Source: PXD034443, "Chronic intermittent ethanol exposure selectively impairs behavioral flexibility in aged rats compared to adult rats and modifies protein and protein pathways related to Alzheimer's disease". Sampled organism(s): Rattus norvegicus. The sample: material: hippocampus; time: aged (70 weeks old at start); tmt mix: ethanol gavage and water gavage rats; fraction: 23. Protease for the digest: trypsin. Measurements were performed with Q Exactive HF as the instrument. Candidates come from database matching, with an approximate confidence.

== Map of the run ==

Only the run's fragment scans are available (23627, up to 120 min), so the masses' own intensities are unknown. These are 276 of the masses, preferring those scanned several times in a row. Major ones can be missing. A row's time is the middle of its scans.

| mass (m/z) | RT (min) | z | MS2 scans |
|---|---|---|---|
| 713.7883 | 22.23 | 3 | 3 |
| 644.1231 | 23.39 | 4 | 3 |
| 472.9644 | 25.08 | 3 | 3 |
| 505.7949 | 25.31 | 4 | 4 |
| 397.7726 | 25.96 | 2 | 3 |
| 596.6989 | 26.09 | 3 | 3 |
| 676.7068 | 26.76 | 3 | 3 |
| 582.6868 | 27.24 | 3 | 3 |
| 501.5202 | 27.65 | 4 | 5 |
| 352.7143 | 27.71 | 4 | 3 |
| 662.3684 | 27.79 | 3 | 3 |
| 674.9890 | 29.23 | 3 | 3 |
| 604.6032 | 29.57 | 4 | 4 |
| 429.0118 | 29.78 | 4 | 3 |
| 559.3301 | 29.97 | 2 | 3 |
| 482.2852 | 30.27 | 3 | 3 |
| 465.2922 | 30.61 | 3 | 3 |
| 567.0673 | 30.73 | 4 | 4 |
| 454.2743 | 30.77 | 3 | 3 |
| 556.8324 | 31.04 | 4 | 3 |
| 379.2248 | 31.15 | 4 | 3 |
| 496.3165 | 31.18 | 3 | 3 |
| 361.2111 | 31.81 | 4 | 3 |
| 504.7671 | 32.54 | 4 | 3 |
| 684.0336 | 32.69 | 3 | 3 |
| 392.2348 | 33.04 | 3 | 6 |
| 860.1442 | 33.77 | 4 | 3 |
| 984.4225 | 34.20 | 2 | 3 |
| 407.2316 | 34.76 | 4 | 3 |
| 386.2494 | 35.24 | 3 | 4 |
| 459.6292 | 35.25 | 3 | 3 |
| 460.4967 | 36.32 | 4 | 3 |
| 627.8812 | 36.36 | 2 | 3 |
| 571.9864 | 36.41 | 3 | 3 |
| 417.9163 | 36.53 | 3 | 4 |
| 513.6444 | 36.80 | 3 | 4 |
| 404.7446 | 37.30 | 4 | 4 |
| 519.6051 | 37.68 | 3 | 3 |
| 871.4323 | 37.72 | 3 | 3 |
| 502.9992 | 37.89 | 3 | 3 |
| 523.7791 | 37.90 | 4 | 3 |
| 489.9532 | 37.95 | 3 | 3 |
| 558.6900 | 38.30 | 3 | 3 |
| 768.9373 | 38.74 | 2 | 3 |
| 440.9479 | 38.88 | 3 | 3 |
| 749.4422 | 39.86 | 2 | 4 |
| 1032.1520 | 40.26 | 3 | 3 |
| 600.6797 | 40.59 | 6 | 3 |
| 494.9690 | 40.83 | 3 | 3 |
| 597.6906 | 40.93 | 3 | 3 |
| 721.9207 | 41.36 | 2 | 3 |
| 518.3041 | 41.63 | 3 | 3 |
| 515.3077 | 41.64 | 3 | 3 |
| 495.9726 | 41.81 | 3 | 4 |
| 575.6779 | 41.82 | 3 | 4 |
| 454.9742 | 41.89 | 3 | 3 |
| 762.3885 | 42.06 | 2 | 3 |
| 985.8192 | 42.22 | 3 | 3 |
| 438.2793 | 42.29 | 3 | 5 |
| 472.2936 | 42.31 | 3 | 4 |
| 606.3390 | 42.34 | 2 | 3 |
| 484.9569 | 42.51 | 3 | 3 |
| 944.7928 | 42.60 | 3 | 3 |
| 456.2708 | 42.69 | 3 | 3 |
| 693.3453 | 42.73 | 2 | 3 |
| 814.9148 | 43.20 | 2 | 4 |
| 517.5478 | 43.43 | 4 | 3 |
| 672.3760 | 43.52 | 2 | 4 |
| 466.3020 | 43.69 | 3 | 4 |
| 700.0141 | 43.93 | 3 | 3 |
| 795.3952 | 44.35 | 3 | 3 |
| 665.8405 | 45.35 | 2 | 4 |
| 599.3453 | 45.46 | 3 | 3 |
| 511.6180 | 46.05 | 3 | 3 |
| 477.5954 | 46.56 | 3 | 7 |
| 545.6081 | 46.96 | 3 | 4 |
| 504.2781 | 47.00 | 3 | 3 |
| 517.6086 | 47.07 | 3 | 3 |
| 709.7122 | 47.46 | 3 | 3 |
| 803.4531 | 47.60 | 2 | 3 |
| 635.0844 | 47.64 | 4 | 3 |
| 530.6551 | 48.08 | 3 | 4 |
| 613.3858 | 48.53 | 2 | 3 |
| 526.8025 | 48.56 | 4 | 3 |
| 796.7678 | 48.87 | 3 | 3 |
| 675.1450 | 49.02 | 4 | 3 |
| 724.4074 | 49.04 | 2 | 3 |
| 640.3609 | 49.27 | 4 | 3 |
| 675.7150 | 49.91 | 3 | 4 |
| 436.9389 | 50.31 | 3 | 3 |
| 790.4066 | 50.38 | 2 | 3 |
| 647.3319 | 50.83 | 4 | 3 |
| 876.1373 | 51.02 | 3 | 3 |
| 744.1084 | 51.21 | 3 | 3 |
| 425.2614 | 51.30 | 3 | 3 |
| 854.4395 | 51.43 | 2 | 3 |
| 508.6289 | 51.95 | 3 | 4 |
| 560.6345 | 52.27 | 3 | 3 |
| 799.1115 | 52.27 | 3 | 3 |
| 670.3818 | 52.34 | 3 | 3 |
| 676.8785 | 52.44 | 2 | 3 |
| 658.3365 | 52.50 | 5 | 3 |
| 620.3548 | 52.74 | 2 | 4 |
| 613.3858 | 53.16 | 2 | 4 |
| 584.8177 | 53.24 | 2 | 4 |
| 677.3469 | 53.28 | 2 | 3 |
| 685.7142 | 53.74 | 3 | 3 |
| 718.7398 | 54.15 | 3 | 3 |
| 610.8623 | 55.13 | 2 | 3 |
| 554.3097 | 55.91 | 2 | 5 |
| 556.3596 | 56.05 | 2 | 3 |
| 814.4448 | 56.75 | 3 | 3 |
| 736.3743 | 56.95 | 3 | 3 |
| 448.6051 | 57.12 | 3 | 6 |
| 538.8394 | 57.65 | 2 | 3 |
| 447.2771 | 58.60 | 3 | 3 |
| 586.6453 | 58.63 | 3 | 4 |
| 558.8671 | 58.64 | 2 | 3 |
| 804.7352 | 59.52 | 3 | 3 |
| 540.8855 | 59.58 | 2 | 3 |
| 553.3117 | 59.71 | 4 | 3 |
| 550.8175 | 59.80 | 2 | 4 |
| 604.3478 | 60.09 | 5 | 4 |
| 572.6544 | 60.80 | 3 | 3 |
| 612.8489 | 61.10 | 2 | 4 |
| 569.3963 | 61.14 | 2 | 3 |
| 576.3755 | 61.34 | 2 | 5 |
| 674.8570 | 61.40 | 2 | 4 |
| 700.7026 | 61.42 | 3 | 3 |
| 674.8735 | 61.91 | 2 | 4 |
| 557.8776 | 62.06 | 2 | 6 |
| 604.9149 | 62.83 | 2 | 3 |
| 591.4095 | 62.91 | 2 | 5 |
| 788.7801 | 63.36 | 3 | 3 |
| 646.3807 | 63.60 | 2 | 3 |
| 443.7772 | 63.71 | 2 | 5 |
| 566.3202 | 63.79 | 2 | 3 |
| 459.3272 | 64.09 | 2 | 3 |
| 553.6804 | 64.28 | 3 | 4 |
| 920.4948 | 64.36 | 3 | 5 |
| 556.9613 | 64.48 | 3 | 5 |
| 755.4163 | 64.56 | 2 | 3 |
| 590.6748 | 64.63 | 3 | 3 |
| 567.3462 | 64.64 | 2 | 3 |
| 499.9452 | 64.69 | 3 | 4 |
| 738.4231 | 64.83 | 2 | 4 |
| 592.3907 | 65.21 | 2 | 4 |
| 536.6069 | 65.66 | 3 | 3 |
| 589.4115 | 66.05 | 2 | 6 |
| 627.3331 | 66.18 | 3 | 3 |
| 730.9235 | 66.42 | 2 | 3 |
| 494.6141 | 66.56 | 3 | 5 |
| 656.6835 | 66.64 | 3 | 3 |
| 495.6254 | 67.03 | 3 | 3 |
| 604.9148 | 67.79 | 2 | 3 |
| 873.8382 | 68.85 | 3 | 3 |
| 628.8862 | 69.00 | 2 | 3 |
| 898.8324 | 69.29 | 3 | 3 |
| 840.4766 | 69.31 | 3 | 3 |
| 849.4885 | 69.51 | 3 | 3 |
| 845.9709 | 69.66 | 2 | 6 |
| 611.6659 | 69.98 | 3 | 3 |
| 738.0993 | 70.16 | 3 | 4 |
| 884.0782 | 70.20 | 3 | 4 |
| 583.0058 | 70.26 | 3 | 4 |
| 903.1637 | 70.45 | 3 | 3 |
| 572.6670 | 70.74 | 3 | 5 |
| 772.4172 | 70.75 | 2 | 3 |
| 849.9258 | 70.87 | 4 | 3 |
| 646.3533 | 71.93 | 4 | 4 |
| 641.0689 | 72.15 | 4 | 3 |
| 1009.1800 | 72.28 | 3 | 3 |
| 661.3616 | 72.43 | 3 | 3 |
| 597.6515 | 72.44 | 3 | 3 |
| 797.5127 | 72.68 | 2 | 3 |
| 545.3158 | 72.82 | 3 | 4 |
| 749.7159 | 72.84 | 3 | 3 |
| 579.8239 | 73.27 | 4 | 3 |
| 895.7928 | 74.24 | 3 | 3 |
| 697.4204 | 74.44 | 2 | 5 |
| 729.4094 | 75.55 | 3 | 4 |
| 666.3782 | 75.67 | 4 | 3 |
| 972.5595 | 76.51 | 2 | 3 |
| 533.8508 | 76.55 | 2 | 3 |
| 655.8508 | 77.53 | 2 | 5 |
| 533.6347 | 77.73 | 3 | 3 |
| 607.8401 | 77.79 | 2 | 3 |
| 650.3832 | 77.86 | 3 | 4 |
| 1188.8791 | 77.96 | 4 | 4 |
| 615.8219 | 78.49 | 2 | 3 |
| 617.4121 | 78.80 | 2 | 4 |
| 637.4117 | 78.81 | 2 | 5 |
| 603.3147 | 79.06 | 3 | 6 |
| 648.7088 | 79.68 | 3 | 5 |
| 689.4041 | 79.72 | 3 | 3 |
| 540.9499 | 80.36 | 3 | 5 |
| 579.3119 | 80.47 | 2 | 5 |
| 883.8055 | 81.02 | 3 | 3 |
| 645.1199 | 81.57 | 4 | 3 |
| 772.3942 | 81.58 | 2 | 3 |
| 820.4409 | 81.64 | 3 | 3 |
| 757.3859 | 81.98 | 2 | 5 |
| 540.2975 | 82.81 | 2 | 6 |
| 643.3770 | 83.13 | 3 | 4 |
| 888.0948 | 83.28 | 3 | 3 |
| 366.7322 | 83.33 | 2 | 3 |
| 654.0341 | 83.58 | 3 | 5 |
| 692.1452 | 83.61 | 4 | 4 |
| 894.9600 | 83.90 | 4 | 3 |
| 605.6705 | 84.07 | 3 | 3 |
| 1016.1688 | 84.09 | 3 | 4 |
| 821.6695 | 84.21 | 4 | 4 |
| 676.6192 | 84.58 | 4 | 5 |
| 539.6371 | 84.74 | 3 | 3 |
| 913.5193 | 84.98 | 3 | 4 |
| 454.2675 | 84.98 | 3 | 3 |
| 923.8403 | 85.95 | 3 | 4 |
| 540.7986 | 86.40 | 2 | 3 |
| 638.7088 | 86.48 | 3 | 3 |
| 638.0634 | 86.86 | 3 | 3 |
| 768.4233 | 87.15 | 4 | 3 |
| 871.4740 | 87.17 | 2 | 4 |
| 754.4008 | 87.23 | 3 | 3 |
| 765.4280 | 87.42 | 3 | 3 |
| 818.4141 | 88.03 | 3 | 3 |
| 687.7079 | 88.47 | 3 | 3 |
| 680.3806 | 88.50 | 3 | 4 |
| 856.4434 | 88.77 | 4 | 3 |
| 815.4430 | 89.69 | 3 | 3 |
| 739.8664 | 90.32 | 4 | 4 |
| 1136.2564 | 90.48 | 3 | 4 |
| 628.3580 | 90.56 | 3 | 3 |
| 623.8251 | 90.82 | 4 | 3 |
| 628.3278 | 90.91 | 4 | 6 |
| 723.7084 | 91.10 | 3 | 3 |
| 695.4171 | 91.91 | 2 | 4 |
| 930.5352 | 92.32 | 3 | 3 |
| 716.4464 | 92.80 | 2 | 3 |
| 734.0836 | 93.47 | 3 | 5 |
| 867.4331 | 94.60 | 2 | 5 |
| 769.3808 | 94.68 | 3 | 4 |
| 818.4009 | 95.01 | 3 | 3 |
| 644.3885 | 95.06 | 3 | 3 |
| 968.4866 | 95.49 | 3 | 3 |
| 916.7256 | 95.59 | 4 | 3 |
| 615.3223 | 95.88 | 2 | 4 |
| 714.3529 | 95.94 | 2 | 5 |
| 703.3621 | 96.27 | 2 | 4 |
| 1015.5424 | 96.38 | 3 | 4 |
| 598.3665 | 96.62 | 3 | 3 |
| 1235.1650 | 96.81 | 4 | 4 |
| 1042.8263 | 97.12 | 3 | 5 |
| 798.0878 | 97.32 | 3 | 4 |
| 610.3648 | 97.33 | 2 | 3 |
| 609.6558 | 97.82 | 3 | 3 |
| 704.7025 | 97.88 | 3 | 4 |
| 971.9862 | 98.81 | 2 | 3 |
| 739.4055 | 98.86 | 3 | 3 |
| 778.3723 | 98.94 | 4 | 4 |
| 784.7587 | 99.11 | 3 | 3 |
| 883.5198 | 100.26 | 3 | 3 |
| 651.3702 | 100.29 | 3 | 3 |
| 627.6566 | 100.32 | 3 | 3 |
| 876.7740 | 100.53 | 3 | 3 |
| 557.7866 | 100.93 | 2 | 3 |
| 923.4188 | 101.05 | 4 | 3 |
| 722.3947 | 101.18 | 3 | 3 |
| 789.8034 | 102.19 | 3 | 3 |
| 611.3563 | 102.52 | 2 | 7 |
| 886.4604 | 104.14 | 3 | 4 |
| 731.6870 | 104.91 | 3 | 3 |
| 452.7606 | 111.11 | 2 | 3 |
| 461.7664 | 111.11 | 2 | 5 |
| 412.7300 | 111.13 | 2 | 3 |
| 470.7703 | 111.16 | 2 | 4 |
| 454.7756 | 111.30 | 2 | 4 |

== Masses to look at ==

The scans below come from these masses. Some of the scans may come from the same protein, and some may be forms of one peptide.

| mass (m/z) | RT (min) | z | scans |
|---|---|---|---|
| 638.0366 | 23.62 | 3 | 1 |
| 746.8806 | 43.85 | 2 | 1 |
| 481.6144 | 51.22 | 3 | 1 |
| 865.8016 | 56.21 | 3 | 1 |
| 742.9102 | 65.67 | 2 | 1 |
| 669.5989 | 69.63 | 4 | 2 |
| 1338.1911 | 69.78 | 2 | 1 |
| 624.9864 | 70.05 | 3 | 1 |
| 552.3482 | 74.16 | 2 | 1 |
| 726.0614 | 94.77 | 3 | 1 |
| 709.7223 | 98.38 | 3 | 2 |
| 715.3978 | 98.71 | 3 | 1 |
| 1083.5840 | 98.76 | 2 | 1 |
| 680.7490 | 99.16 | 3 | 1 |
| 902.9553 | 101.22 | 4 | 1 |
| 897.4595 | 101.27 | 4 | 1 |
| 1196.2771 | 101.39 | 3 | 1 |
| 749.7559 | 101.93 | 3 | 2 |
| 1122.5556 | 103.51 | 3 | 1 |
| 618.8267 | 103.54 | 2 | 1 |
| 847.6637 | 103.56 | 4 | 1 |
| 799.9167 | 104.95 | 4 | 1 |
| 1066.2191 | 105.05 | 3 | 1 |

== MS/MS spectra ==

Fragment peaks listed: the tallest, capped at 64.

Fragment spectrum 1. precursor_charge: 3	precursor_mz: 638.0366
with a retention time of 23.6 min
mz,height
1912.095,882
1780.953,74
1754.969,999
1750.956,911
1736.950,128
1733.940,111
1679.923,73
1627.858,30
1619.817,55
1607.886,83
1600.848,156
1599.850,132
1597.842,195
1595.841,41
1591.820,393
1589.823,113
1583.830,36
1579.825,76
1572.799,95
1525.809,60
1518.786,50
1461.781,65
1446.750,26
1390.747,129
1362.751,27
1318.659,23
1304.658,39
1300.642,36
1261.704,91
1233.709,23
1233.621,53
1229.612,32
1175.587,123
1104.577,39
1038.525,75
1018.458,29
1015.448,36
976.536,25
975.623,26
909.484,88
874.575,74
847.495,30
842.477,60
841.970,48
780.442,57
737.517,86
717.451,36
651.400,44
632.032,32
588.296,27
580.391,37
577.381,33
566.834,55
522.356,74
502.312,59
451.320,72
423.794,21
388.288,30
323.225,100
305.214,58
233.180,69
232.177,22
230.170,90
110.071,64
Labelled peaks: 451.320 is y1; 522.356 is y2; 651.400 is y3; 780.442 is y4; 909.484 is y5; 1038.525 is y6; 1175.587 is y7; 588.296 is y7(2+); 737.517 is b1; 874.575 is b2; 502.312 is b3(2+); 566.834 is b4(2+); 1261.704 is b5; 1390.747 is b6; 1461.781 is b7; 975.623 is a3; 1233.709 is a5; 1362.751 is a6; 632.032 is parent-H2O(3+); 1912.095 is parent; 110.071 is imm H; 305.214 is whole tag
Putative peptide: [+304.2071]-K[+304.2071]HEEEEAK[+304.2071] - secure
From: Proteasome subunit alpha type-4 (Psma4, P21670)

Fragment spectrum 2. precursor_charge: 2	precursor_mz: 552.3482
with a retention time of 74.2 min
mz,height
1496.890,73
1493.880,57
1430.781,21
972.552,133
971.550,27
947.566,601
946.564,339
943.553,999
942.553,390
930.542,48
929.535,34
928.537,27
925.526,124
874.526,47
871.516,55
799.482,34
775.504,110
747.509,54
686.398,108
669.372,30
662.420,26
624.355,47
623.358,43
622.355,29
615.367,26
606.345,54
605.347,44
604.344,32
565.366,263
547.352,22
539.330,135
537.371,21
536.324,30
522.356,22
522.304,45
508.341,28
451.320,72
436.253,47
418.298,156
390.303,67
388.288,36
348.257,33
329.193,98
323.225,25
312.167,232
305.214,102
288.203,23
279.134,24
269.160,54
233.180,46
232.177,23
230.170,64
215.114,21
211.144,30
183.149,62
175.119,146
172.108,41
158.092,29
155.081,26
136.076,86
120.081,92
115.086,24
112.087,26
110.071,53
Labelled peaks: 175.119 is y1; 329.193 is y3; 539.330 is y5; 686.398 is y6; 418.298 is b1; 565.366 is b2; 662.420 is b3; 775.504 is b4; 158.092 is y1-NH3; 215.114 is y2-NH3; 312.167 is y3-NH3; 522.304 is y5-NH3; 669.372 is y6-NH3; 547.352 is b2-H2O; 390.303 is a1; 537.371 is a2; 747.509 is a4; 112.087 is imm R-NH3; 120.081 is imm F; 305.214 is whole tag
Putative peptide: [+304.2071]-LFPLPGR - secure
From: Multiple epidermal growth factor-like domains protein 8 (Megf8, Q9QYP0)

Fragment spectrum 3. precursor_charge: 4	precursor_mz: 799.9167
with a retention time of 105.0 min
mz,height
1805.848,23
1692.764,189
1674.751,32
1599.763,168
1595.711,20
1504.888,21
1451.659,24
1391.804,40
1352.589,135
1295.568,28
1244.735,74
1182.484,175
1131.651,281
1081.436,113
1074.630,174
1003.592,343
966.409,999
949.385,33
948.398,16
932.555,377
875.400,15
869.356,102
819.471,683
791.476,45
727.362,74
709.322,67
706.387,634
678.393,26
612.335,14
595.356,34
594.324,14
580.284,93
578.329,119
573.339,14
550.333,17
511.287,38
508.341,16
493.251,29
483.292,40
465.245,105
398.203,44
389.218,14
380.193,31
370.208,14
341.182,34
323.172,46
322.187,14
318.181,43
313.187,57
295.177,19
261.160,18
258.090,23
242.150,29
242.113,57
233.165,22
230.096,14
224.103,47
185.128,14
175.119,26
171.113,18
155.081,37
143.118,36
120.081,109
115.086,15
Labelled peaks: 175.119 is y1; 322.187 is y2; 493.251 is y4; 580.284 is y5; 709.322 is y6; 869.356 is y7; 966.409 is y8; 1081.436 is y9; 1182.484 is y10; 1295.568 is y11; 1352.589 is y12; 1451.659 is y13; 1595.711 is y15; 1692.764 is y16; 1805.848 is y17; 465.245 is b1; 578.329 is b2; 706.387 is b3; 819.471 is b4; 932.555 is b5; 1003.592 is b6; 1074.630 is b7; 1131.651 is b8; 1244.735 is b9; 1391.804 is b10; 1504.888 is b11; 948.398 is y8-H2O; 949.385 is y8-NH3; 1674.751 is y16-H2O; 550.333 is a2; 678.393 is a3; 791.476 is a4; 143.118 is internal GL-CO; 155.081 is internal PG; 171.113 is internal GL; 185.128 is internal LA; 224.103 is internal PGS-H2O; 230.096 is internal PC[+57.0215]-CO; 233.165 is internal LF-CO; 242.113 is internal PGS; 242.150 is internal LQ; 258.090 is internal PC[+57.0215]; 261.160 is internal LF; 313.187 is internal LAAG; 318.181 is internal GLF; 341.182 is internal PGSV; 389.218 is internal AGLF; 398.203 is internal PGSVG; 511.287 is internal PGSVGI; 120.081 is imm F
Putative peptide: [+304.2071]-C[+57.0215]LQILAAGLFLPGSVGITDPC[+57.0215]ESGNFR - secure
From: Interleukin enhancer-binding factor 2 (Ilf2, A0A0G2K368)

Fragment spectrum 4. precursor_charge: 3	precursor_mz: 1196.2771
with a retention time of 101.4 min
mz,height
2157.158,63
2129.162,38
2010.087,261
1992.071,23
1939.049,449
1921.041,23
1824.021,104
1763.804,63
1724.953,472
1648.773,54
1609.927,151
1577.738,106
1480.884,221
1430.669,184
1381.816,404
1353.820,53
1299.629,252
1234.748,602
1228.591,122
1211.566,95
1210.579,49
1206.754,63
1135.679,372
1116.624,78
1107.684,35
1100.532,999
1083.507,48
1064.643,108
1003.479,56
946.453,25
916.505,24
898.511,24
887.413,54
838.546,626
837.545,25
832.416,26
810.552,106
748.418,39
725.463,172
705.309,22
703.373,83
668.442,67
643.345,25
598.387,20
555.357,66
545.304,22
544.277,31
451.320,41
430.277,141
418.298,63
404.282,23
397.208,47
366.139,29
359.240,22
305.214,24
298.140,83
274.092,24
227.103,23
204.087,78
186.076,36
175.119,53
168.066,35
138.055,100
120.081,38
Labelled peaks: 175.119 is y1; 359.240 is y3; 430.277 is y4; 545.304 is y5; 703.373 is y7; 832.416 is y8; 946.453 is y9; 1003.479 is y10; 1100.532 is y11; 1228.591 is y12; 1299.629 is y13; 1430.669 is y14; 1577.738 is y15; 1648.773 is y16; 1763.804 is y17; 418.298 is b1; 555.357 is b2; 668.442 is b3; 725.463 is b4; 838.546 is b5; 1064.643 is b7; 1135.679 is b8; 1234.748 is b9; 1381.816 is b10; 1480.884 is b11; 1609.927 is b12; 1724.953 is b13; 1824.021 is b14; 1939.049 is b15; 2010.087 is b16; 2157.158 is b17; 1083.507 is y11-NH3; 1210.579 is y12-H2O; 1211.566 is y12-NH3; 1921.041 is b15-H2O; 1992.071 is b16-H2O; 810.552 is a5; 1107.684 is a8; 1206.754 is a9; 1353.820 is a10; 2129.162 is a17; 227.103 is internal PE; 298.140 is internal PEA; 397.208 is internal GIPE; 544.277 is internal PEAVF; 643.345 is internal PEAVFV; 120.081 is imm F; 305.214 is whole tag
Putative peptide: [+304.2071]-LHLGIPEAVFVEDVDAFMAQPGNESADAALR - secure
From: Prefoldin subunit 3 (Vbp1, A6KU95)

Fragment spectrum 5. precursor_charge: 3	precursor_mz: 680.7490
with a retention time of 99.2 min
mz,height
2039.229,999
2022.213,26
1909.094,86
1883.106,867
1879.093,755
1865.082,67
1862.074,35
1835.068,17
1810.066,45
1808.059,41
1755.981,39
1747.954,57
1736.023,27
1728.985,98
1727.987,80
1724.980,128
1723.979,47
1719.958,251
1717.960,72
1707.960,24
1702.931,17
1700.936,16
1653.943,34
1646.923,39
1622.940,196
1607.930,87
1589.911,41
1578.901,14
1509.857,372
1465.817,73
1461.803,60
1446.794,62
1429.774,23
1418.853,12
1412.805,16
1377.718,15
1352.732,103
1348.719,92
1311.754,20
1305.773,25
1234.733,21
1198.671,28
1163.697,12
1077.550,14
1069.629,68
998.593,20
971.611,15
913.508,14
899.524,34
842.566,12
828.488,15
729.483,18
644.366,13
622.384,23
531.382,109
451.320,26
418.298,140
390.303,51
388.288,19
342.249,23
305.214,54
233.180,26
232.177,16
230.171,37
Labelled peaks: none
Putative peptide: unidentified

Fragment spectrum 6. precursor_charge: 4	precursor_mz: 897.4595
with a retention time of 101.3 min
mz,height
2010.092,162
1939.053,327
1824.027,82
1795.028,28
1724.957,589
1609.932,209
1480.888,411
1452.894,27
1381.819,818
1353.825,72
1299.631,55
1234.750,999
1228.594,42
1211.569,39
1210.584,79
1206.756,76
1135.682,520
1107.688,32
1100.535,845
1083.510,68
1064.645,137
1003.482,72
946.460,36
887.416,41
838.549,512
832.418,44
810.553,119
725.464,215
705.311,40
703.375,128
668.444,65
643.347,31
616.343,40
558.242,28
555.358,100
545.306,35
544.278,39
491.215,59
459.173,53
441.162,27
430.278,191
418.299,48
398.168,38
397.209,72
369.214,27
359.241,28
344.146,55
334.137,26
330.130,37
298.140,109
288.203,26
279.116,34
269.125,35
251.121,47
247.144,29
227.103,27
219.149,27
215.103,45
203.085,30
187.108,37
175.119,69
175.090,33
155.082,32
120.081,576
Same neutral mass as scan 4, at another charge and at about the same time. Recurring here: scan 4's y5, y7, y8, y9, y10, y11, y12 and y13.
Labelled peaks: 175.119 is y1; 288.203 is y2; 359.241 is y3; 430.278 is y4; 545.306 is y5; 616.343 is y6; 703.375 is y7; 832.418 is y8; 946.460 is y9; 1003.482 is y10; 1100.535 is y11; 1228.594 is y12; 1299.631 is y13; 418.299 is b1; 555.358 is b2; 668.444 is b3; 725.464 is b4; 838.549 is b5; 1064.645 is b7; 1135.682 is b8; 1234.750 is b9; 1381.819 is b10; 1480.888 is b11; 1609.932 is b12; 1724.957 is b13; 1824.027 is b14; 1939.053 is b15; 2010.092 is b16; 1083.510 is y11-NH3; 1210.584 is y12-H2O; 1211.569 is y12-NH3; 810.553 is a5; 1107.688 is a8; 1206.756 is a9; 1353.825 is a10; 1452.894 is a11; 155.082 is internal PG; 175.090 is internal MA-CO; 187.108 is internal DV-CO; 203.085 is internal MA; 215.103 is internal DV; 219.149 is internal VF-CO; 227.103 is internal PE; 247.144 is internal VF; 251.121 is internal FM-CO; 269.125 is internal PGN; 279.116 is internal FM; 298.140 is internal PEA; 330.130 is internal DVD; 344.146 is internal VED; 397.209 is internal GIPE; 398.168 is internal PGNE; 459.173 is internal EDVD; 491.215 is internal FVED; 544.278 is internal PEAVF; 643.347 is internal PEAVFV; 120.081 is imm F
Putative peptide: [+304.2071]-LHLGIPEAVFVEDVDAFMAQPGNESADAALR - secure
From: Prefoldin subunit 3 (Vbp1, A6KU95)

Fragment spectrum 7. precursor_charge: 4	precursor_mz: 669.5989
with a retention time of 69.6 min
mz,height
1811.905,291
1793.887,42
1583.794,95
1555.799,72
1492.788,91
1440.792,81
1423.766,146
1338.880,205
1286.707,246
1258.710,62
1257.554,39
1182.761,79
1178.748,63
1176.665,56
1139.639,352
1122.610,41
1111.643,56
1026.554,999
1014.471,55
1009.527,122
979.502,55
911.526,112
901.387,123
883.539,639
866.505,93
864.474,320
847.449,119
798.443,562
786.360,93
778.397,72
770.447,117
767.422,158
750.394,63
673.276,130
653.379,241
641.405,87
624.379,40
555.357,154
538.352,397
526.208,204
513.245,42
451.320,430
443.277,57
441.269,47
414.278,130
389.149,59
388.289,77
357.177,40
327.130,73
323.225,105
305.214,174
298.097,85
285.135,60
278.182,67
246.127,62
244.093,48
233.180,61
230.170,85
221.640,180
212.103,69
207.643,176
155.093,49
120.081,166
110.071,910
Labelled peaks: 451.320 is y1; 538.352 is y2; 653.379 is y3; 767.422 is y4; 864.474 is y5; 979.502 is y6; 221.640 is b1(2+); 555.357 is b2; 278.182 is b2(2+); 798.443 is b4; 911.526 is b5; 1026.554 is b6; 1139.639 is b7; 1286.707 is b8; 1423.766 is b9; 1583.794 is b10; 1811.905 is b12; 750.394 is y4-NH3; 847.449 is y5-NH3; 1009.527 is b6-NH3; 1122.610 is b7-NH3; 1793.887 is b12-H2O; 414.278 is a1; 641.405 is a3; 770.447 is a4; 1111.643 is a7; 1258.710 is a8; 1555.799 is a10; 212.103 is internal PN; 244.093 is internal NE; 285.135 is internal FH; 298.097 is internal HC[+57.0215]; 327.130 is internal DPN; 357.177 is internal LNE; 389.149 is internal C[+57.0215]ID; 513.245 is internal DLFH; 526.208 is internal HC[+57.0215]ID; 110.071 is imm H; 120.081 is imm F; 305.214 is whole tag
Putative peptide: [+304.2071]-HLNEIDLFHC[+57.0215]IDPNDSK[+304.2071] - secure
From: Prostaglandin E synthase 3 (Ptges3, P83868)

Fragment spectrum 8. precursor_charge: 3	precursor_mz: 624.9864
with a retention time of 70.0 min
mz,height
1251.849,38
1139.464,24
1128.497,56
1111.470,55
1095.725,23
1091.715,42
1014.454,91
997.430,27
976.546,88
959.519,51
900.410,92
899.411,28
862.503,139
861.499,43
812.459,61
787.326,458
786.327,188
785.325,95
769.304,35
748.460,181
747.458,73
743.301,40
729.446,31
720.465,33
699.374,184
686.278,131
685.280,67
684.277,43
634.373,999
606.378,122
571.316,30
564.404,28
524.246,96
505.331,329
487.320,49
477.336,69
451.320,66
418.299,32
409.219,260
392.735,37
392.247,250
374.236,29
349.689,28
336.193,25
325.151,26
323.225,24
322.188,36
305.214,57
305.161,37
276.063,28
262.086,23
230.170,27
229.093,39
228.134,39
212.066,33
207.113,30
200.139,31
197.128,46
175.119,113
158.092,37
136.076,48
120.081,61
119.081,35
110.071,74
Labelled peaks: 175.119 is y1; 322.188 is y2; 409.219 is y3; 524.246 is y4; 684.277 is y5; 785.325 is y6; 392.247 is b1; 505.331 is b2; 634.373 is b3; 747.458 is b4; 861.499 is b5; 158.092 is y1-NH3; 305.161 is y2-NH3; 487.320 is b2-H2O; 729.446 is b4-H2O; 477.336 is a2; 606.378 is a3; 200.139 is internal IN-CO; 228.134 is internal IN; 229.093 is internal NN; 262.086 is internal TC[+57.0215]; 276.063 is internal C[+57.0215]D; 120.081 is imm F; 305.214 is whole tag
Putative peptide: [+304.2071]-SIEINNITC[+57.0215]DSFR - secure
From: Phytanoyl-CoA hydroxylase-interacting protein (Phyhip, Q568Z9)

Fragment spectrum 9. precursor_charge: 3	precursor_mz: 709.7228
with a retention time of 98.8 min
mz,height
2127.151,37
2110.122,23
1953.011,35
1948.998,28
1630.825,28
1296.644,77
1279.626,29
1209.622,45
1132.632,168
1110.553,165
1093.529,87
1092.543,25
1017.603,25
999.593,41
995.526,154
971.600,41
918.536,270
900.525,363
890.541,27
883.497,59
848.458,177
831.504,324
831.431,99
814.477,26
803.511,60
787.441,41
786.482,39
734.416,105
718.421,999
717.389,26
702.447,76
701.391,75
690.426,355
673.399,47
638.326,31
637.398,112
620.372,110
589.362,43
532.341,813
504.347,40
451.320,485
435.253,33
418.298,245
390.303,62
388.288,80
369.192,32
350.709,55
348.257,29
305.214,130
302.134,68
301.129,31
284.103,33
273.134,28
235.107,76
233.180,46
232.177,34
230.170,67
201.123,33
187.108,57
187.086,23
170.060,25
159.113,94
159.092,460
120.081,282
Labelled peaks: 451.320 is y1; 637.398 is y2; 734.416 is y3; 848.458 is y4; 995.526 is y5; 1110.553 is y6; 1209.622 is y7; 1296.644 is y8; 418.298 is b1; 532.341 is b2; 718.421 is b3; 831.504 is b4; 918.536 is b5; 1017.603 is b6; 1132.632 is b7; 620.372 is y2-NH3; 717.389 is y3-NH3; 831.431 is y4-NH3; 1092.543 is y6-H2O; 1093.529 is y6-NH3; 1279.626 is y8-NH3; 701.391 is b3-NH3; 814.477 is b4-NH3; 900.525 is b5-H2O; 999.593 is b6-H2O; 390.303 is a1; 504.347 is a2; 690.426 is a3; 803.511 is a4; 890.541 is a5; 2127.151 is parent; 159.113 is internal SV-CO; 187.108 is internal SV; 201.123 is internal LS; 273.134 is internal NW-CO; 284.103 is internal N[-17.0265]W; 301.129 is internal NW; 302.134 is internal SVD; 120.081 is imm F; 159.092 is imm W; 305.214 is whole tag
Putative peptide: [+304.2071]-LNWLSVDFNN[-17.0265]WK[+304.2071] - favoured
From: Prostaglandin E synthase 3 (Ptges3, P83868), if the peptide is right

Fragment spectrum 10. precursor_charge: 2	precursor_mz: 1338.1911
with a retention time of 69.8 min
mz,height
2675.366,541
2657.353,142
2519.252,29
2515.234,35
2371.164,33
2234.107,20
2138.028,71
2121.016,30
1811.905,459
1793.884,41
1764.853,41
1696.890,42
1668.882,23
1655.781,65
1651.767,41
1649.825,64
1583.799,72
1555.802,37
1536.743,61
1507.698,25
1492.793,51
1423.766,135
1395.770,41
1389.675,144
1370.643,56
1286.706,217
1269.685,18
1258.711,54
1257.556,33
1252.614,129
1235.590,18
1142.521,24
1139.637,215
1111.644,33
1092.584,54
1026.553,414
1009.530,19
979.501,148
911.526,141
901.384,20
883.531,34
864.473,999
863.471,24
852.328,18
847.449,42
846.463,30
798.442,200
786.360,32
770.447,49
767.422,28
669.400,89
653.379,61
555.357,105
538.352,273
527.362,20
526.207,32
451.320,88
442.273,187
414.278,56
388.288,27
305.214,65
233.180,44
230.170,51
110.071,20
Same neutral mass as scan 7, at another charge and at about the same time. Recurring here: scan 7's b10, b12, y1, y2, y3, y4, y5 and y6.
Labelled peaks: 451.320 is y1; 538.352 is y2; 653.379 is y3; 767.422 is y4; 864.473 is y5; 979.501 is y6; 1092.584 is y7; 1252.614 is y8; 1389.675 is y9; 1536.743 is y10; 1649.825 is y11; 1764.853 is y12; 2121.016 is y15; 2234.107 is y16; 442.273 is b1; 555.357 is b2; 669.400 is b3; 798.442 is b4; 911.526 is b5; 1026.553 is b6; 1139.637 is b7; 1286.706 is b8; 1423.766 is b9; 1583.799 is b10; 1696.890 is b11; 1811.905 is b12; 2138.028 is b15; 846.463 is y5-H2O; 847.449 is y5-NH3; 1235.590 is y8-NH3; 1009.530 is b6-NH3; 1269.685 is b8-NH3; 1793.884 is b12-H2O; 414.278 is a1; 527.362 is a2; 770.447 is a4; 883.531 is a5; 1111.644 is a7; 1258.711 is a8; 1395.770 is a9; 1555.802 is a10; 1668.882 is a11; 2675.366 is parent; 526.207 is internal HC[+57.0215]ID; 110.071 is imm H; 305.214 is whole tag
Putative peptide: [+304.2071]-HLNEIDLFHC[+57.0215]IDPNDSK[+304.2071] - secure
From: Prostaglandin E synthase 3 (Ptges3, P83868)

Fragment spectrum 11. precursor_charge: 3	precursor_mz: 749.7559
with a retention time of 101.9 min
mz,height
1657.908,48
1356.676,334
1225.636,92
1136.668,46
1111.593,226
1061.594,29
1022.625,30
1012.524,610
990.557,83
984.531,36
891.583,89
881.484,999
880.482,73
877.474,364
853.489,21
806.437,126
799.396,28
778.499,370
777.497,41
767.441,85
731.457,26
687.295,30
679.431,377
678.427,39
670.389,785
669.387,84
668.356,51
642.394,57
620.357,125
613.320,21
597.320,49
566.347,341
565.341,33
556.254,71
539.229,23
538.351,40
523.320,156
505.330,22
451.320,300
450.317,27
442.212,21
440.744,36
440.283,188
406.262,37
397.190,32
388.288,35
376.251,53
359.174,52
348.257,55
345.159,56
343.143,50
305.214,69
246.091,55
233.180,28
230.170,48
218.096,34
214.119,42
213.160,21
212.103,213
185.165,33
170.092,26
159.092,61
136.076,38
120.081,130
Labelled peaks: 451.320 is y1; 566.347 is y2; 679.431 is y3; 778.499 is y4; 891.583 is y5; 1022.625 is y6; 1136.668 is y7; 376.251 is b1; 523.320 is b2; 670.389 is b3; 767.441 is b4; 881.484 is b5; 1012.524 is b6; 1111.593 is b7; 1225.636 is b8; 1356.676 is b9; 348.257 is a1; 642.394 is a3; 853.489 is a5; 984.531 is a6; 185.165 is internal IV-CO; 212.103 is internal PN; 213.160 is internal IV; 214.119 is internal VN; 218.096 is internal NM-CO; 246.091 is internal NM; 343.143 is internal PNM; 345.159 is internal NMV; 359.174 is internal FPN; 442.212 is internal PNMV; 556.254 is internal PNMVN; 687.295 is internal PNMVNM; 120.081 is imm F; 305.214 is whole tag
Putative peptide: [+304.2071]-AFFPNMVNMIVLDK[+304.2071] - secure
From: Protein-arginine deiminase type-2 (Padi2, P20717)

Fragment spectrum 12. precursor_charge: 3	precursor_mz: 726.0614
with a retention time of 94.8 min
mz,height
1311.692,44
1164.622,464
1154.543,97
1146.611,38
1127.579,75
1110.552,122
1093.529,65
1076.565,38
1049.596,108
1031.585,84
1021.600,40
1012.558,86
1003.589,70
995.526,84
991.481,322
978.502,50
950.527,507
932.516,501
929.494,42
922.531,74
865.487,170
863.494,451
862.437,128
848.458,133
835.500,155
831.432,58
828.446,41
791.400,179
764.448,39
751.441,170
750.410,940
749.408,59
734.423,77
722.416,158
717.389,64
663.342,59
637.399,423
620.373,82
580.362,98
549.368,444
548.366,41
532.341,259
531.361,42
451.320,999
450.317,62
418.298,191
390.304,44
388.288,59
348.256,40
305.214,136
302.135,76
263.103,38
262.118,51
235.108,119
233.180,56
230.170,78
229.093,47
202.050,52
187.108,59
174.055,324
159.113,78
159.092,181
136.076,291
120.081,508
Labelled peaks: 451.320 is y1; 637.399 is y2; 751.441 is y3; 865.487 is y4; 1012.558 is y5; 1127.579 is y6; 418.298 is b1; 532.341 is b2; 750.410 is b3; 863.494 is b4; 950.527 is b5; 1049.596 is b6; 1164.622 is b7; 1311.692 is b8; 620.373 is y2-NH3; 734.423 is y3-NH3; 848.458 is y4-NH3; 995.526 is y5-NH3; 1110.552 is y6-NH3; 932.516 is b5-H2O; 1031.585 is b6-H2O; 1146.611 is b7-H2O; 390.304 is a1; 722.416 is a3; 835.500 is a4; 922.531 is a5; 1021.600 is a6; 159.113 is internal SV-CO; 187.108 is internal SV; 229.093 is internal NN; 235.108 is internal DF-CO; 262.118 is internal FN; 263.103 is internal DF; 302.135 is internal SVD; 120.081 is imm F; 159.092 is imm W; 305.214 is whole tag
Putative peptide: [+304.2071]-LNW[+31.9898]LSVDFNNWK[+304.2071] - probable
From: Prostaglandin E synthase 3 (Ptges3, P83868)

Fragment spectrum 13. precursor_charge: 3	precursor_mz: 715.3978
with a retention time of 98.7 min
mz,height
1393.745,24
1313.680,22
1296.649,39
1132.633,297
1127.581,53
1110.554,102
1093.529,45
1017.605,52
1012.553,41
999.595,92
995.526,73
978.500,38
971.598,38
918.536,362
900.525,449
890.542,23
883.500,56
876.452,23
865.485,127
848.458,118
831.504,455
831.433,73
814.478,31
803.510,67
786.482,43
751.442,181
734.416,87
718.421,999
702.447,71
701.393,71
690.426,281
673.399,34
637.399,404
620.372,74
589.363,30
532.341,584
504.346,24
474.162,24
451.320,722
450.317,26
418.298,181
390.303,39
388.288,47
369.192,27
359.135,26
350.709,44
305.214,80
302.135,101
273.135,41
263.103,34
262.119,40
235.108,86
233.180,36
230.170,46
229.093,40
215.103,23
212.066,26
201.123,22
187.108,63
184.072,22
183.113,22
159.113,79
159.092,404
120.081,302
Against scan 12, the neutral mass is about 31.99 Da lighter. Shared peaks include that scan's b1, b2, y1, y2, y3, y4, y5 and y6. Shifted by that mass: that scan's b3 to 718.421, b4 to 831.504, b5 to 918.536, b6 to 1017.605, b7 to 1132.633.
Labelled peaks: 451.320 is y1; 637.399 is y2; 751.442 is y3; 865.485 is y4; 1012.553 is y5; 1127.581 is y6; 1313.680 is y8; 418.298 is b1; 532.341 is b2; 718.421 is b3; 831.504 is b4; 918.536 is b5; 1017.605 is b6; 1132.633 is b7; 1393.745 is b9; 620.372 is y2-NH3; 734.416 is y3-NH3; 848.458 is y4-NH3; 995.526 is y5-NH3; 1110.554 is y6-NH3; 1296.649 is y8-NH3; 701.393 is b3-NH3; 814.478 is b4-NH3; 900.525 is b5-H2O; 999.595 is b6-H2O; 390.303 is a1; 504.346 is a2; 690.426 is a3; 803.510 is a4; 890.542 is a5; 159.113 is internal SV-CO; 183.113 is internal LS-H2O; 187.108 is internal SV; 201.123 is internal LS; 215.103 is internal VD; 229.093 is internal NN; 235.108 is internal DF-CO; 262.119 is internal FN; 263.103 is internal DF; 302.135 is internal SVD; 120.081 is imm F; 159.092 is imm W; 305.214 is whole tag
Putative peptide: [+304.2071]-LNWLSVDFNNWK[+304.2071] - secure
From: Prostaglandin E synthase 3 (Ptges3, P83868)

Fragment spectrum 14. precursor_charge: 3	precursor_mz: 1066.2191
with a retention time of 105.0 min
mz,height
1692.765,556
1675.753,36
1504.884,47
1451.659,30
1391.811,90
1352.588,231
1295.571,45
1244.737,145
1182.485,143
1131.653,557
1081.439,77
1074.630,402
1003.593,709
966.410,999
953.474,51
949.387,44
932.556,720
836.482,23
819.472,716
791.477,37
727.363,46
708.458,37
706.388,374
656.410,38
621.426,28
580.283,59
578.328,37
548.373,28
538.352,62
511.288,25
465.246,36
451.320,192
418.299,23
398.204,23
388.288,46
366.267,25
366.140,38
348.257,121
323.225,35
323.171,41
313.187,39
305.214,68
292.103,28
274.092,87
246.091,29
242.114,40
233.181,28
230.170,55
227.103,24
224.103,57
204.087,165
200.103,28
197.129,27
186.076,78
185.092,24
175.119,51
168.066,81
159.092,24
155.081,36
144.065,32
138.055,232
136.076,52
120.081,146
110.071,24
The same neutral mass as scan 3, in a different charge state and at about the same time. Shared peaks include scan 3's y5, y8, y9, y10, y11, y12, y13 and y16.
Labelled peaks: 175.119 is y1; 580.283 is y5; 966.410 is y8; 1081.439 is y9; 1182.485 is y10; 1295.571 is y11; 1352.588 is y12; 1451.659 is y13; 1692.765 is y16; 465.246 is b1; 578.328 is b2; 706.388 is b3; 819.472 is b4; 932.556 is b5; 1003.593 is b6; 1074.630 is b7; 1131.653 is b8; 1244.737 is b9; 1391.811 is b10; 1504.884 is b11; 949.387 is y8-NH3; 1675.753 is y16-NH3; 791.477 is a4; 155.081 is internal PG; 200.103 is internal AAG; 224.103 is internal PGS-H2O; 242.114 is internal PGS; 313.187 is internal LAAG; 398.204 is internal PGSVG; 511.288 is internal PGSVGI; 120.081 is imm F; 305.214 is whole tag
Putative peptide: [+304.2071]-C[+57.0215]LQILAAGLFLPGSVGITDPC[+57.0215]ESGNFR - secure
From: Interleukin enhancer-binding factor 2 (Ilf2, A0A0G2K368)

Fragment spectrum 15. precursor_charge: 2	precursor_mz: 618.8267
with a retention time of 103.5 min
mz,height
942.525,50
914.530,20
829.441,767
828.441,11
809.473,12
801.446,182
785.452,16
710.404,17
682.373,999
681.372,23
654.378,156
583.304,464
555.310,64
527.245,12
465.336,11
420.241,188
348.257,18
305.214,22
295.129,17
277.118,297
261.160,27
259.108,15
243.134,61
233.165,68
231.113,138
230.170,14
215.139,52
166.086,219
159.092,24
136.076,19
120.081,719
Labelled peaks: 166.086 is y1; 295.129 is y2; 420.241 is b1; 583.304 is b2; 682.373 is b3; 829.441 is b4; 942.525 is b5; 277.118 is y2-H2O; 555.310 is a2; 654.378 is a3; 801.446 is a4; 914.530 is a5; 215.139 is internal IE-CO; 233.165 is internal FI-CO; 243.134 is internal IE; 261.160 is internal FI; 120.081 is imm F; 136.076 is imm Y; 305.214 is whole tag
Putative peptide: [+304.2071]-DYVFIEF - secure
From: Prostaglandin E synthase 3 (Ptges3, P83868)

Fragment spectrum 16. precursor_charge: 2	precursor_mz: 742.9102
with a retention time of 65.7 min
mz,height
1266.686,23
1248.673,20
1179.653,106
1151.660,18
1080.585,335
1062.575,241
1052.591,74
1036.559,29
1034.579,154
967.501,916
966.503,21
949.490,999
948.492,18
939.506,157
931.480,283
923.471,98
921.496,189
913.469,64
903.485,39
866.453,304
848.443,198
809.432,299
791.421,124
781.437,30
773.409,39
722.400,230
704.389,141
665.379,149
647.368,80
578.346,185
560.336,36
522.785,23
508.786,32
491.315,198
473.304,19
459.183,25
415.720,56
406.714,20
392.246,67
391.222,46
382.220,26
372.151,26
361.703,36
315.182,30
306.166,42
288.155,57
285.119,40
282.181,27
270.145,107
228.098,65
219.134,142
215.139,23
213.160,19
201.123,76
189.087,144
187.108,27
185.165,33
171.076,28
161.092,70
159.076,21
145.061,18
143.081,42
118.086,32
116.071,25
Labelled peaks: 118.086 is y1; 219.134 is y2; 306.166 is y3; 392.246 is b1; 491.315 is b2; 578.346 is b3; 665.379 is b4; 722.400 is b5; 809.432 is b6; 866.453 is b7; 967.501 is b8; 1080.585 is b9; 1179.653 is b10; 1266.686 is b11; 201.123 is y2-H2O; 288.155 is y3-H2O; 473.304 is b2-H2O; 560.336 is b3-H2O; 647.368 is b4-H2O; 704.389 is b5-H2O; 791.421 is b6-H2O; 848.443 is b7-H2O; 949.490 is b8-H2O; 1062.575 is b9-H2O; 1248.673 is b11-H2O; 781.437 is a6; 939.506 is a8; 1052.591 is a9; 1151.660 is a10; 145.061 is internal SG; 159.076 is internal GT; 161.092 is internal ST-CO; 171.076 is internal ST-H2O; 185.165 is internal LV-CO; 187.108 is internal VS; 189.087 is internal ST; 213.160 is internal LV; 215.139 is internal TL
Putative peptide: [+304.2071]-SVSSGSGTLVSTV - secure
From: Isoform 2 of BAR/IMD domain-containing adapter protein 2 (Baiap2, Q6GMN2-2)

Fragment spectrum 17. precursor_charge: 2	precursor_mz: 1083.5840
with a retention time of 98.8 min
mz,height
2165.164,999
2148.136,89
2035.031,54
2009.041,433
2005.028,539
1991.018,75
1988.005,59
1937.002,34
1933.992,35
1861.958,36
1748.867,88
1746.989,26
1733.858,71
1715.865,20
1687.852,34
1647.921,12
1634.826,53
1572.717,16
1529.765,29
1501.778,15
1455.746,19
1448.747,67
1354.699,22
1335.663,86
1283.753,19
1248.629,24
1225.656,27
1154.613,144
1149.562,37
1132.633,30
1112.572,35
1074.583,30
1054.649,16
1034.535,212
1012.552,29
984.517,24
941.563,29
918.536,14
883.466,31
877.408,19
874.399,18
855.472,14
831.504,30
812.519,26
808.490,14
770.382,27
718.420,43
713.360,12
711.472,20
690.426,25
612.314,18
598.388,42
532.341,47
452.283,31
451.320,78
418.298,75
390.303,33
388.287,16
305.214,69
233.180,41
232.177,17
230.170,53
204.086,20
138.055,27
Against scan 13, this peptide measures about 21.98 Da heavier. Recurring here: that scan's b1, b2, b3, b4, b5, y1 and y5. Shifted by that mass: that scan's b7 to 1154.613, y6 to 1149.562, y8 to 1335.663.
Labelled peaks: 451.320 is y1; 1012.552 is y5; 1149.562 is y6; 1248.629 is y7; 1335.663 is y8; 1448.747 is y9; 1634.826 is y10; 1748.867 is y11; 418.298 is b1; 532.341 is b2; 718.420 is b3; 831.504 is b4; 918.536 is b5; 1154.613 is b7; 1529.765 is b10; 390.303 is a1; 690.426 is a3; 1501.778 is a10; 1074.583 is parent-H2O(2+); 305.214 is whole tag
Putative peptide: [+304.2071]-LNWLSVDFNNWK[+304.2071] + a sodium ion in place of a proton (+21.982 Da) (site open) - probable
From: Prostaglandin E synthase 3 (Ptges3, P83868)

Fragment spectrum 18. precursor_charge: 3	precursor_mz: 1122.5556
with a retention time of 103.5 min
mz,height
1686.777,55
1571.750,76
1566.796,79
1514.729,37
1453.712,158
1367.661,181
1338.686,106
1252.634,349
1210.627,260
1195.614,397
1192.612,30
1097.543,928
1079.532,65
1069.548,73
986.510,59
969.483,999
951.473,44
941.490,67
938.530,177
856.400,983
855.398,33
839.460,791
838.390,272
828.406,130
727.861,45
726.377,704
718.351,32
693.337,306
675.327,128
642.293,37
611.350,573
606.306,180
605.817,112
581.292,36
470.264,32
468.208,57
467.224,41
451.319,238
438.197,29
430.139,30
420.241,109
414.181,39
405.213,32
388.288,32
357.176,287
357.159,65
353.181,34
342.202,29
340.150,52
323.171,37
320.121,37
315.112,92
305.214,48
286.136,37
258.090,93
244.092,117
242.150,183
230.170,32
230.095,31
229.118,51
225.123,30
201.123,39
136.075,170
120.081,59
Labelled peaks: 451.319 is y1; 611.350 is y2; 726.377 is y3; 839.460 is y4; 938.530 is y5; 1195.614 is y7; 1252.634 is y8; 1367.661 is y9; 1514.729 is y10; 1571.750 is y11; 1686.777 is y12; 420.241 is b1; 606.306 is b3; 693.337 is b4; 856.400 is b5; 969.483 is b6; 1097.543 is b7; 1210.627 is b8; 1338.686 is b9; 1453.712 is b10; 1566.796 is b11; 675.327 is b4-H2O; 838.390 is b5-H2O; 951.473 is b6-H2O; 1079.532 is b7-H2O; 1192.612 is b8-H2O; 828.406 is a5; 941.490 is a6; 1069.548 is a7; 201.123 is internal DL-CO; 229.118 is internal DL; 230.095 is internal PC[+57.0215]-CO; 242.150 is internal LQ; 244.092 is internal QD; 258.090 is internal PC[+57.0215]; 315.112 is internal GPC[+57.0215]; 342.202 is internal DLL; 357.159 is internal PC[+57.0215]V; 357.176 is internal LQD; 405.213 is internal YLQ; 414.181 is internal GPC[+57.0215]V; 430.139 is internal DGPC[+57.0215]; 470.264 is internal LQDL; 120.081 is imm F; 136.075 is imm Y; 305.214 is whole tag
Putative peptide: [+304.2071]-DGESYLQLQDLLDGFDGPC[+57.0215]VLDC[+57.0215]K[+304.2071] - secure
From: Inositol-trisphosphate 3-kinase A (Itpka, P17105)

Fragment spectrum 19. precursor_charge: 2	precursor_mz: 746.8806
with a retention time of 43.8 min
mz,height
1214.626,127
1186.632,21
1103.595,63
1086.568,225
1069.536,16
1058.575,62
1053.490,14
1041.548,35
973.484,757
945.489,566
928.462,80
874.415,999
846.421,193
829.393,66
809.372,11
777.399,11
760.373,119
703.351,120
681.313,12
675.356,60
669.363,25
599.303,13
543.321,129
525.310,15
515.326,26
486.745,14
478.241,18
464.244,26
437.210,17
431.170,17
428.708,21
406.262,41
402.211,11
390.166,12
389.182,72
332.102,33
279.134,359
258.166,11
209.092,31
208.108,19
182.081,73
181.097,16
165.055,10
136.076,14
Labelled peaks: 182.081 is y1; 279.134 is y2; 406.262 is b1; 543.321 is b2; 703.351 is b3; 760.373 is b4; 874.415 is b5; 973.484 is b6; 1086.568 is b7; 1214.626 is b8; 389.182 is y3-H2O; 390.166 is y3-NH3; 525.310 is b2-H2O; 428.708 is b5-H2O(2+); 478.241 is b6-H2O(2+); 1069.536 is b7-NH3; 599.303 is b8-NH3(2+); 515.326 is a2; 675.356 is a3; 846.421 is a5; 945.489 is a6; 1058.575 is a7; 1186.632 is a8; 332.102 is internal C[+57.0215]GN; 431.170 is internal C[+57.0215]GNV; 136.076 is imm Y
Putative peptide: [+304.2071]-THC[+57.0215]GNVLQPY - secure
From: Phytanoyl-CoA hydroxylase-interacting protein (Phyhip, Q568Z9)

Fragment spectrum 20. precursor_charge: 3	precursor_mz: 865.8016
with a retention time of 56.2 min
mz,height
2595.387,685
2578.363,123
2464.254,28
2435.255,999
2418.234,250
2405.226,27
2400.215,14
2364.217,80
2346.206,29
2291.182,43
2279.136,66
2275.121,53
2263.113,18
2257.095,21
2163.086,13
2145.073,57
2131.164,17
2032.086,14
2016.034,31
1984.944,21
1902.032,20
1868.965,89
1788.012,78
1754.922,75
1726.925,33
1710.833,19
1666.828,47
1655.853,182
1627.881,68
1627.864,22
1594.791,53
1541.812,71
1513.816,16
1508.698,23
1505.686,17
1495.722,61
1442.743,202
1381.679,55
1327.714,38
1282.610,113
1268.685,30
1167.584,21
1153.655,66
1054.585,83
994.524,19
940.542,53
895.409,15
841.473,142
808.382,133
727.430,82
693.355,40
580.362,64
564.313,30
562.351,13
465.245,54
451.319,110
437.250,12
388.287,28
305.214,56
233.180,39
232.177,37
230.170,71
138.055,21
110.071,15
Labelled peaks: 451.319 is y1; 580.362 is y2; 727.430 is y3; 841.473 is y4; 940.542 is y5; 1054.585 is y6; 1153.655 is y7; 1268.685 is y8; 1788.012 is y10; 2032.086 is y12; 2131.164 is y13; 465.245 is b1; 564.313 is b2; 693.355 is b3; 808.382 is b4; 895.409 is b5; 1327.714 is b6; 1442.743 is b7; 1541.812 is b8; 1655.853 is b9; 1754.922 is b10; 1868.965 is b11; 2016.034 is b12; 2145.073 is b13; 562.351 is y2-H2O; 437.250 is a1; 1513.816 is a8; 1627.864 is a9; 1726.925 is a10; 2595.387 is parent; 305.214 is whole tag
Putative peptide: [+304.2071]-C[+57.0215]VEDSK[+304.2071]DVNVNFEK[+304.2071] - secure
From: Prostaglandin E synthase 3 (Ptges3, P83868)

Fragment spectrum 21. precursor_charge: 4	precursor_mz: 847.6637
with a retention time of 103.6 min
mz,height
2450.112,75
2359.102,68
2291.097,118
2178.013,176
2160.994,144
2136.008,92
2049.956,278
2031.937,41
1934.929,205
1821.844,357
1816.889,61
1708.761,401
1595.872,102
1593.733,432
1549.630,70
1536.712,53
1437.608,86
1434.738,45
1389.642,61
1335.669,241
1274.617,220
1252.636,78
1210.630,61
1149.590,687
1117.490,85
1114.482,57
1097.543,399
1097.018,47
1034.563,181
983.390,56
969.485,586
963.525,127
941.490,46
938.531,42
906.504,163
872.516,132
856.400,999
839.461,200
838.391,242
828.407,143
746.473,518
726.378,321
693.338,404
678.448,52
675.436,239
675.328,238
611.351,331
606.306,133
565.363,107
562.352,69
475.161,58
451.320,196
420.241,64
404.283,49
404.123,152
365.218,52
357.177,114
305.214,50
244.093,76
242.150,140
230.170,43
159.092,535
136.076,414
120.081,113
Labelled peaks: none
Putative peptide: unknown

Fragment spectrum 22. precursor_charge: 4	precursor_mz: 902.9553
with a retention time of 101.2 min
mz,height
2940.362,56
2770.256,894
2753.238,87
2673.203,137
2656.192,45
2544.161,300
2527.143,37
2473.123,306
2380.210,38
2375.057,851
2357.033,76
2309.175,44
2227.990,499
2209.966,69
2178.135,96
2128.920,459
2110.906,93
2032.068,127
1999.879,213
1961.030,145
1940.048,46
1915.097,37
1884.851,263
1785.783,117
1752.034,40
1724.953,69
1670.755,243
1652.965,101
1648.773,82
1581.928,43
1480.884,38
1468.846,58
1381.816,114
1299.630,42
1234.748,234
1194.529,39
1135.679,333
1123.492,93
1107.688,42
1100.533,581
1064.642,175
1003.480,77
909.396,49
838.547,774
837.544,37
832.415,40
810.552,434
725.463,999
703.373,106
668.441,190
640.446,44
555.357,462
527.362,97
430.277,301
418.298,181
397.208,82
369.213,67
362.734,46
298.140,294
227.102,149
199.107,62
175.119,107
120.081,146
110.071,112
Against scan 4, the neutral mass is about 21.98 Da heavier. The peaks in common include that scan's y1, y4, y7, y8, y10, y11, y13 and y16. Moved by the same mass: scan 4's b15 to 1961.030, b16 to 2032.068, y17 to 1785.783.
Labelled peaks: 175.119 is y1; 430.277 is y4; 703.373 is y7; 832.415 is y8; 1003.480 is y10; 1100.533 is y11; 1299.630 is y13; 1648.773 is y16; 1785.783 is y17; 1884.851 is y18; 1999.879 is y19; 2128.920 is y20; 2227.990 is y21; 2375.057 is y22; 418.298 is b1; 555.357 is b2; 668.441 is b3; 725.463 is b4; 838.547 is b5; 1064.642 is b7; 1135.679 is b8; 1234.748 is b9; 1381.816 is b10; 1480.884 is b11; 1724.953 is b13; 1961.030 is b15; 2032.068 is b16; 2110.906 is y20-H2O; 2209.966 is y21-H2O; 2357.033 is y22-H2O; 2527.143 is y24-H2O; 2656.192 is y25-H2O; 2753.238 is y26-H2O; 527.362 is a2; 640.446 is a3; 810.552 is a5; 1107.688 is a8; 199.107 is internal PE-CO; 227.102 is internal PE; 298.140 is internal PEA; 397.208 is internal GIPE; 110.071 is imm H; 120.081 is imm F
Putative peptide: [+304.2071]-LHLGIPEAVFVEDVDAFMAQPGNESADAALR + a sodium ion in place of a proton (+21.982 Da) (site open) - probable
From: Prefoldin subunit 3 (Vbp1, A6KU95)

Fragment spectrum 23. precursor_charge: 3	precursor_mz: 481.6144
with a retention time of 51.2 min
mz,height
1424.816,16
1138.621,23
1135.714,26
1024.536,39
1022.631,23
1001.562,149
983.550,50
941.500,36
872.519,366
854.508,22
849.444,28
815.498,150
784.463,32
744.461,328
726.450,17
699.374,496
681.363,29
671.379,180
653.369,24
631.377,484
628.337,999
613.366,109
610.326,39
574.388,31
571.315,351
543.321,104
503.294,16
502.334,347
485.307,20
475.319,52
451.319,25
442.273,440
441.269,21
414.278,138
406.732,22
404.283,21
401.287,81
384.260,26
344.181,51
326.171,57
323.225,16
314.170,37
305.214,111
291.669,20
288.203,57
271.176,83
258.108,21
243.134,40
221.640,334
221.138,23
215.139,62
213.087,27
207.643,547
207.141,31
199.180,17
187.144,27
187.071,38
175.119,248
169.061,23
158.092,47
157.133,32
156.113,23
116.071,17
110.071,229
Labelled peaks: 175.119 is y1; 288.203 is y2; 401.287 is y3; 502.334 is y4; 631.377 is y5; 744.461 is y6; 815.498 is y7; 872.519 is y8; 1001.562 is y9; 442.273 is b1; 221.640 is b1(2+); 571.315 is b2; 628.337 is b3; 699.374 is b4; 406.732 is b5(2+); 941.500 is b6; 158.092 is y1-NH3; 271.176 is y2-NH3; 384.260 is y3-NH3; 485.307 is y4-NH3; 613.366 is y5-H2O; 726.450 is y6-H2O; 854.508 is y8-H2O; 983.550 is y9-H2O; 610.326 is b3-H2O; 681.363 is b4-H2O; 1024.536 is b7-H2O; 414.278 is a1; 543.321 is a2; 671.379 is a4; 169.061 is internal EG-H2O; 187.071 is internal EG; 187.144 is internal TL-CO; 215.139 is internal TL; 243.134 is internal LE; 258.108 is internal EGA; 314.170 is internal ALE; 326.171 is internal LET-H2O; 344.181 is internal LET; 110.071 is imm H; 305.214 is whole tag
Putative peptide: [+304.2071]-HEGALETLLR - secure
From: Programmed cell death 6-interacting protein (Pdcd6ip, Q9QZA2)

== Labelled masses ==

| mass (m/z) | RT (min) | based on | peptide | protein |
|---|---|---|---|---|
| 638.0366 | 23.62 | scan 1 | [+304.2071]-K[+304.2071]HEEEEAK[+304.2071] | Psma4 |
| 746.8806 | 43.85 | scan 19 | [+304.2071]-THC[+57.0215]GNVLQPY | Phyhip |
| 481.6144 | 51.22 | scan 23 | [+304.2071]-HEGALETLLR | Pdcd6ip |
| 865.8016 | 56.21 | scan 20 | [+304.2071]-C[+57.0215]VEDSK[+304.2071]DVNVNFEK[+304.2071] | Ptges3 |
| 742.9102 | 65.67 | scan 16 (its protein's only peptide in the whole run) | [+304.2071]-SVSSGSGTLVSTV | Baiap2 (rests on one peptide) |
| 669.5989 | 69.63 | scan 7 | [+304.2071]-HLNEIDLFHC[+57.0215]IDPNDSK[+304.2071] | Ptges3 |
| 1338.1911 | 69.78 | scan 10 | [+304.2071]-HLNEIDLFHC[+57.0215]IDPNDSK[+304.2071] | Ptges3 |
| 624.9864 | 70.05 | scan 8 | [+304.2071]-SIEINNITC[+57.0215]DSFR | Phyhip |
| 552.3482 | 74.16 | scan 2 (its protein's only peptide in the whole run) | [+304.2071]-LFPLPGR | Megf8 (rests on one peptide) |
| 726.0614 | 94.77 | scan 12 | [+304.2071]-LNW[+31.9898]LSVDFNNWK[+304.2071] | Ptges3 |
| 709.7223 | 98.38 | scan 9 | [+304.2071]-LNWLSVDFNN[-17.0265]WK[+304.2071] (uncertain) | Ptges3, if the peptide is right |
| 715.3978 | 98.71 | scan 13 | [+304.2071]-LNWLSVDFNNWK[+304.2071] | Ptges3 |
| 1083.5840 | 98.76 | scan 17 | [+304.2071]-LNWLSVDFNNWK[+304.2071] with a sodium ion in place of a proton (+21.982 Da) (unlocalised) | Ptges3 |
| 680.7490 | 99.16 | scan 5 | unknown | - |
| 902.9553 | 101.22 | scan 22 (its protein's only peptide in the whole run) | [+304.2071]-LHLGIPEAVFVEDVDAFMAQPGNESADAALR, carrying a sodium ion in place of a proton (+21.982 Da) at an undetermined site | Vbp1 (rests on one peptide) |
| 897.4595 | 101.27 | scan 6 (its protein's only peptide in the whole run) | [+304.2071]-LHLGIPEAVFVEDVDAFMAQPGNESADAALR | Vbp1 (rests on one peptide) |
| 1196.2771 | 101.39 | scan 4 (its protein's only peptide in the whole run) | [+304.2071]-LHLGIPEAVFVEDVDAFMAQPGNESADAALR | Vbp1 (rests on one peptide) |
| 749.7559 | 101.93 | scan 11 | [+304.2071]-AFFPNMVNMIVLDK[+304.2071] | Padi2 |
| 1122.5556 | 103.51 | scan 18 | [+304.2071]-DGESYLQLQDLLDGFDGPC[+57.0215]VLDC[+57.0215]K[+304.2071] | Itpka |
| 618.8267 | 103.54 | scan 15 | [+304.2071]-DYVFIEF | Ptges3 |
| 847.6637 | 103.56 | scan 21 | unknown | - |
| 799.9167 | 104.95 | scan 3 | [+304.2071]-C[+57.0215]LQILAAGLFLPGSVGITDPC[+57.0215]ESGNFR | Ilf2 |
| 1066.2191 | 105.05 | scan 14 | [+304.2071]-C[+57.0215]LQILAAGLFLPGSVGITDPC[+57.0215]ESGNFR | Ilf2 |

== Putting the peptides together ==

- Scans 7, 10, 12, 13, 15, 17 and 20: 4 peptides of Prostaglandin E synthase 3 (Ptges3, P83868). These scans cover residues 13-33, 49-65 and 96-107 of its 160 residues. Scan 9 may belong here too.
- Scans 8 and 19: 2 peptides of Phytanoyl-CoA hydroxylase-interacting protein (Phyhip, Q568Z9). These scans cover residues 9-21 and 154-163 of its 330 residues.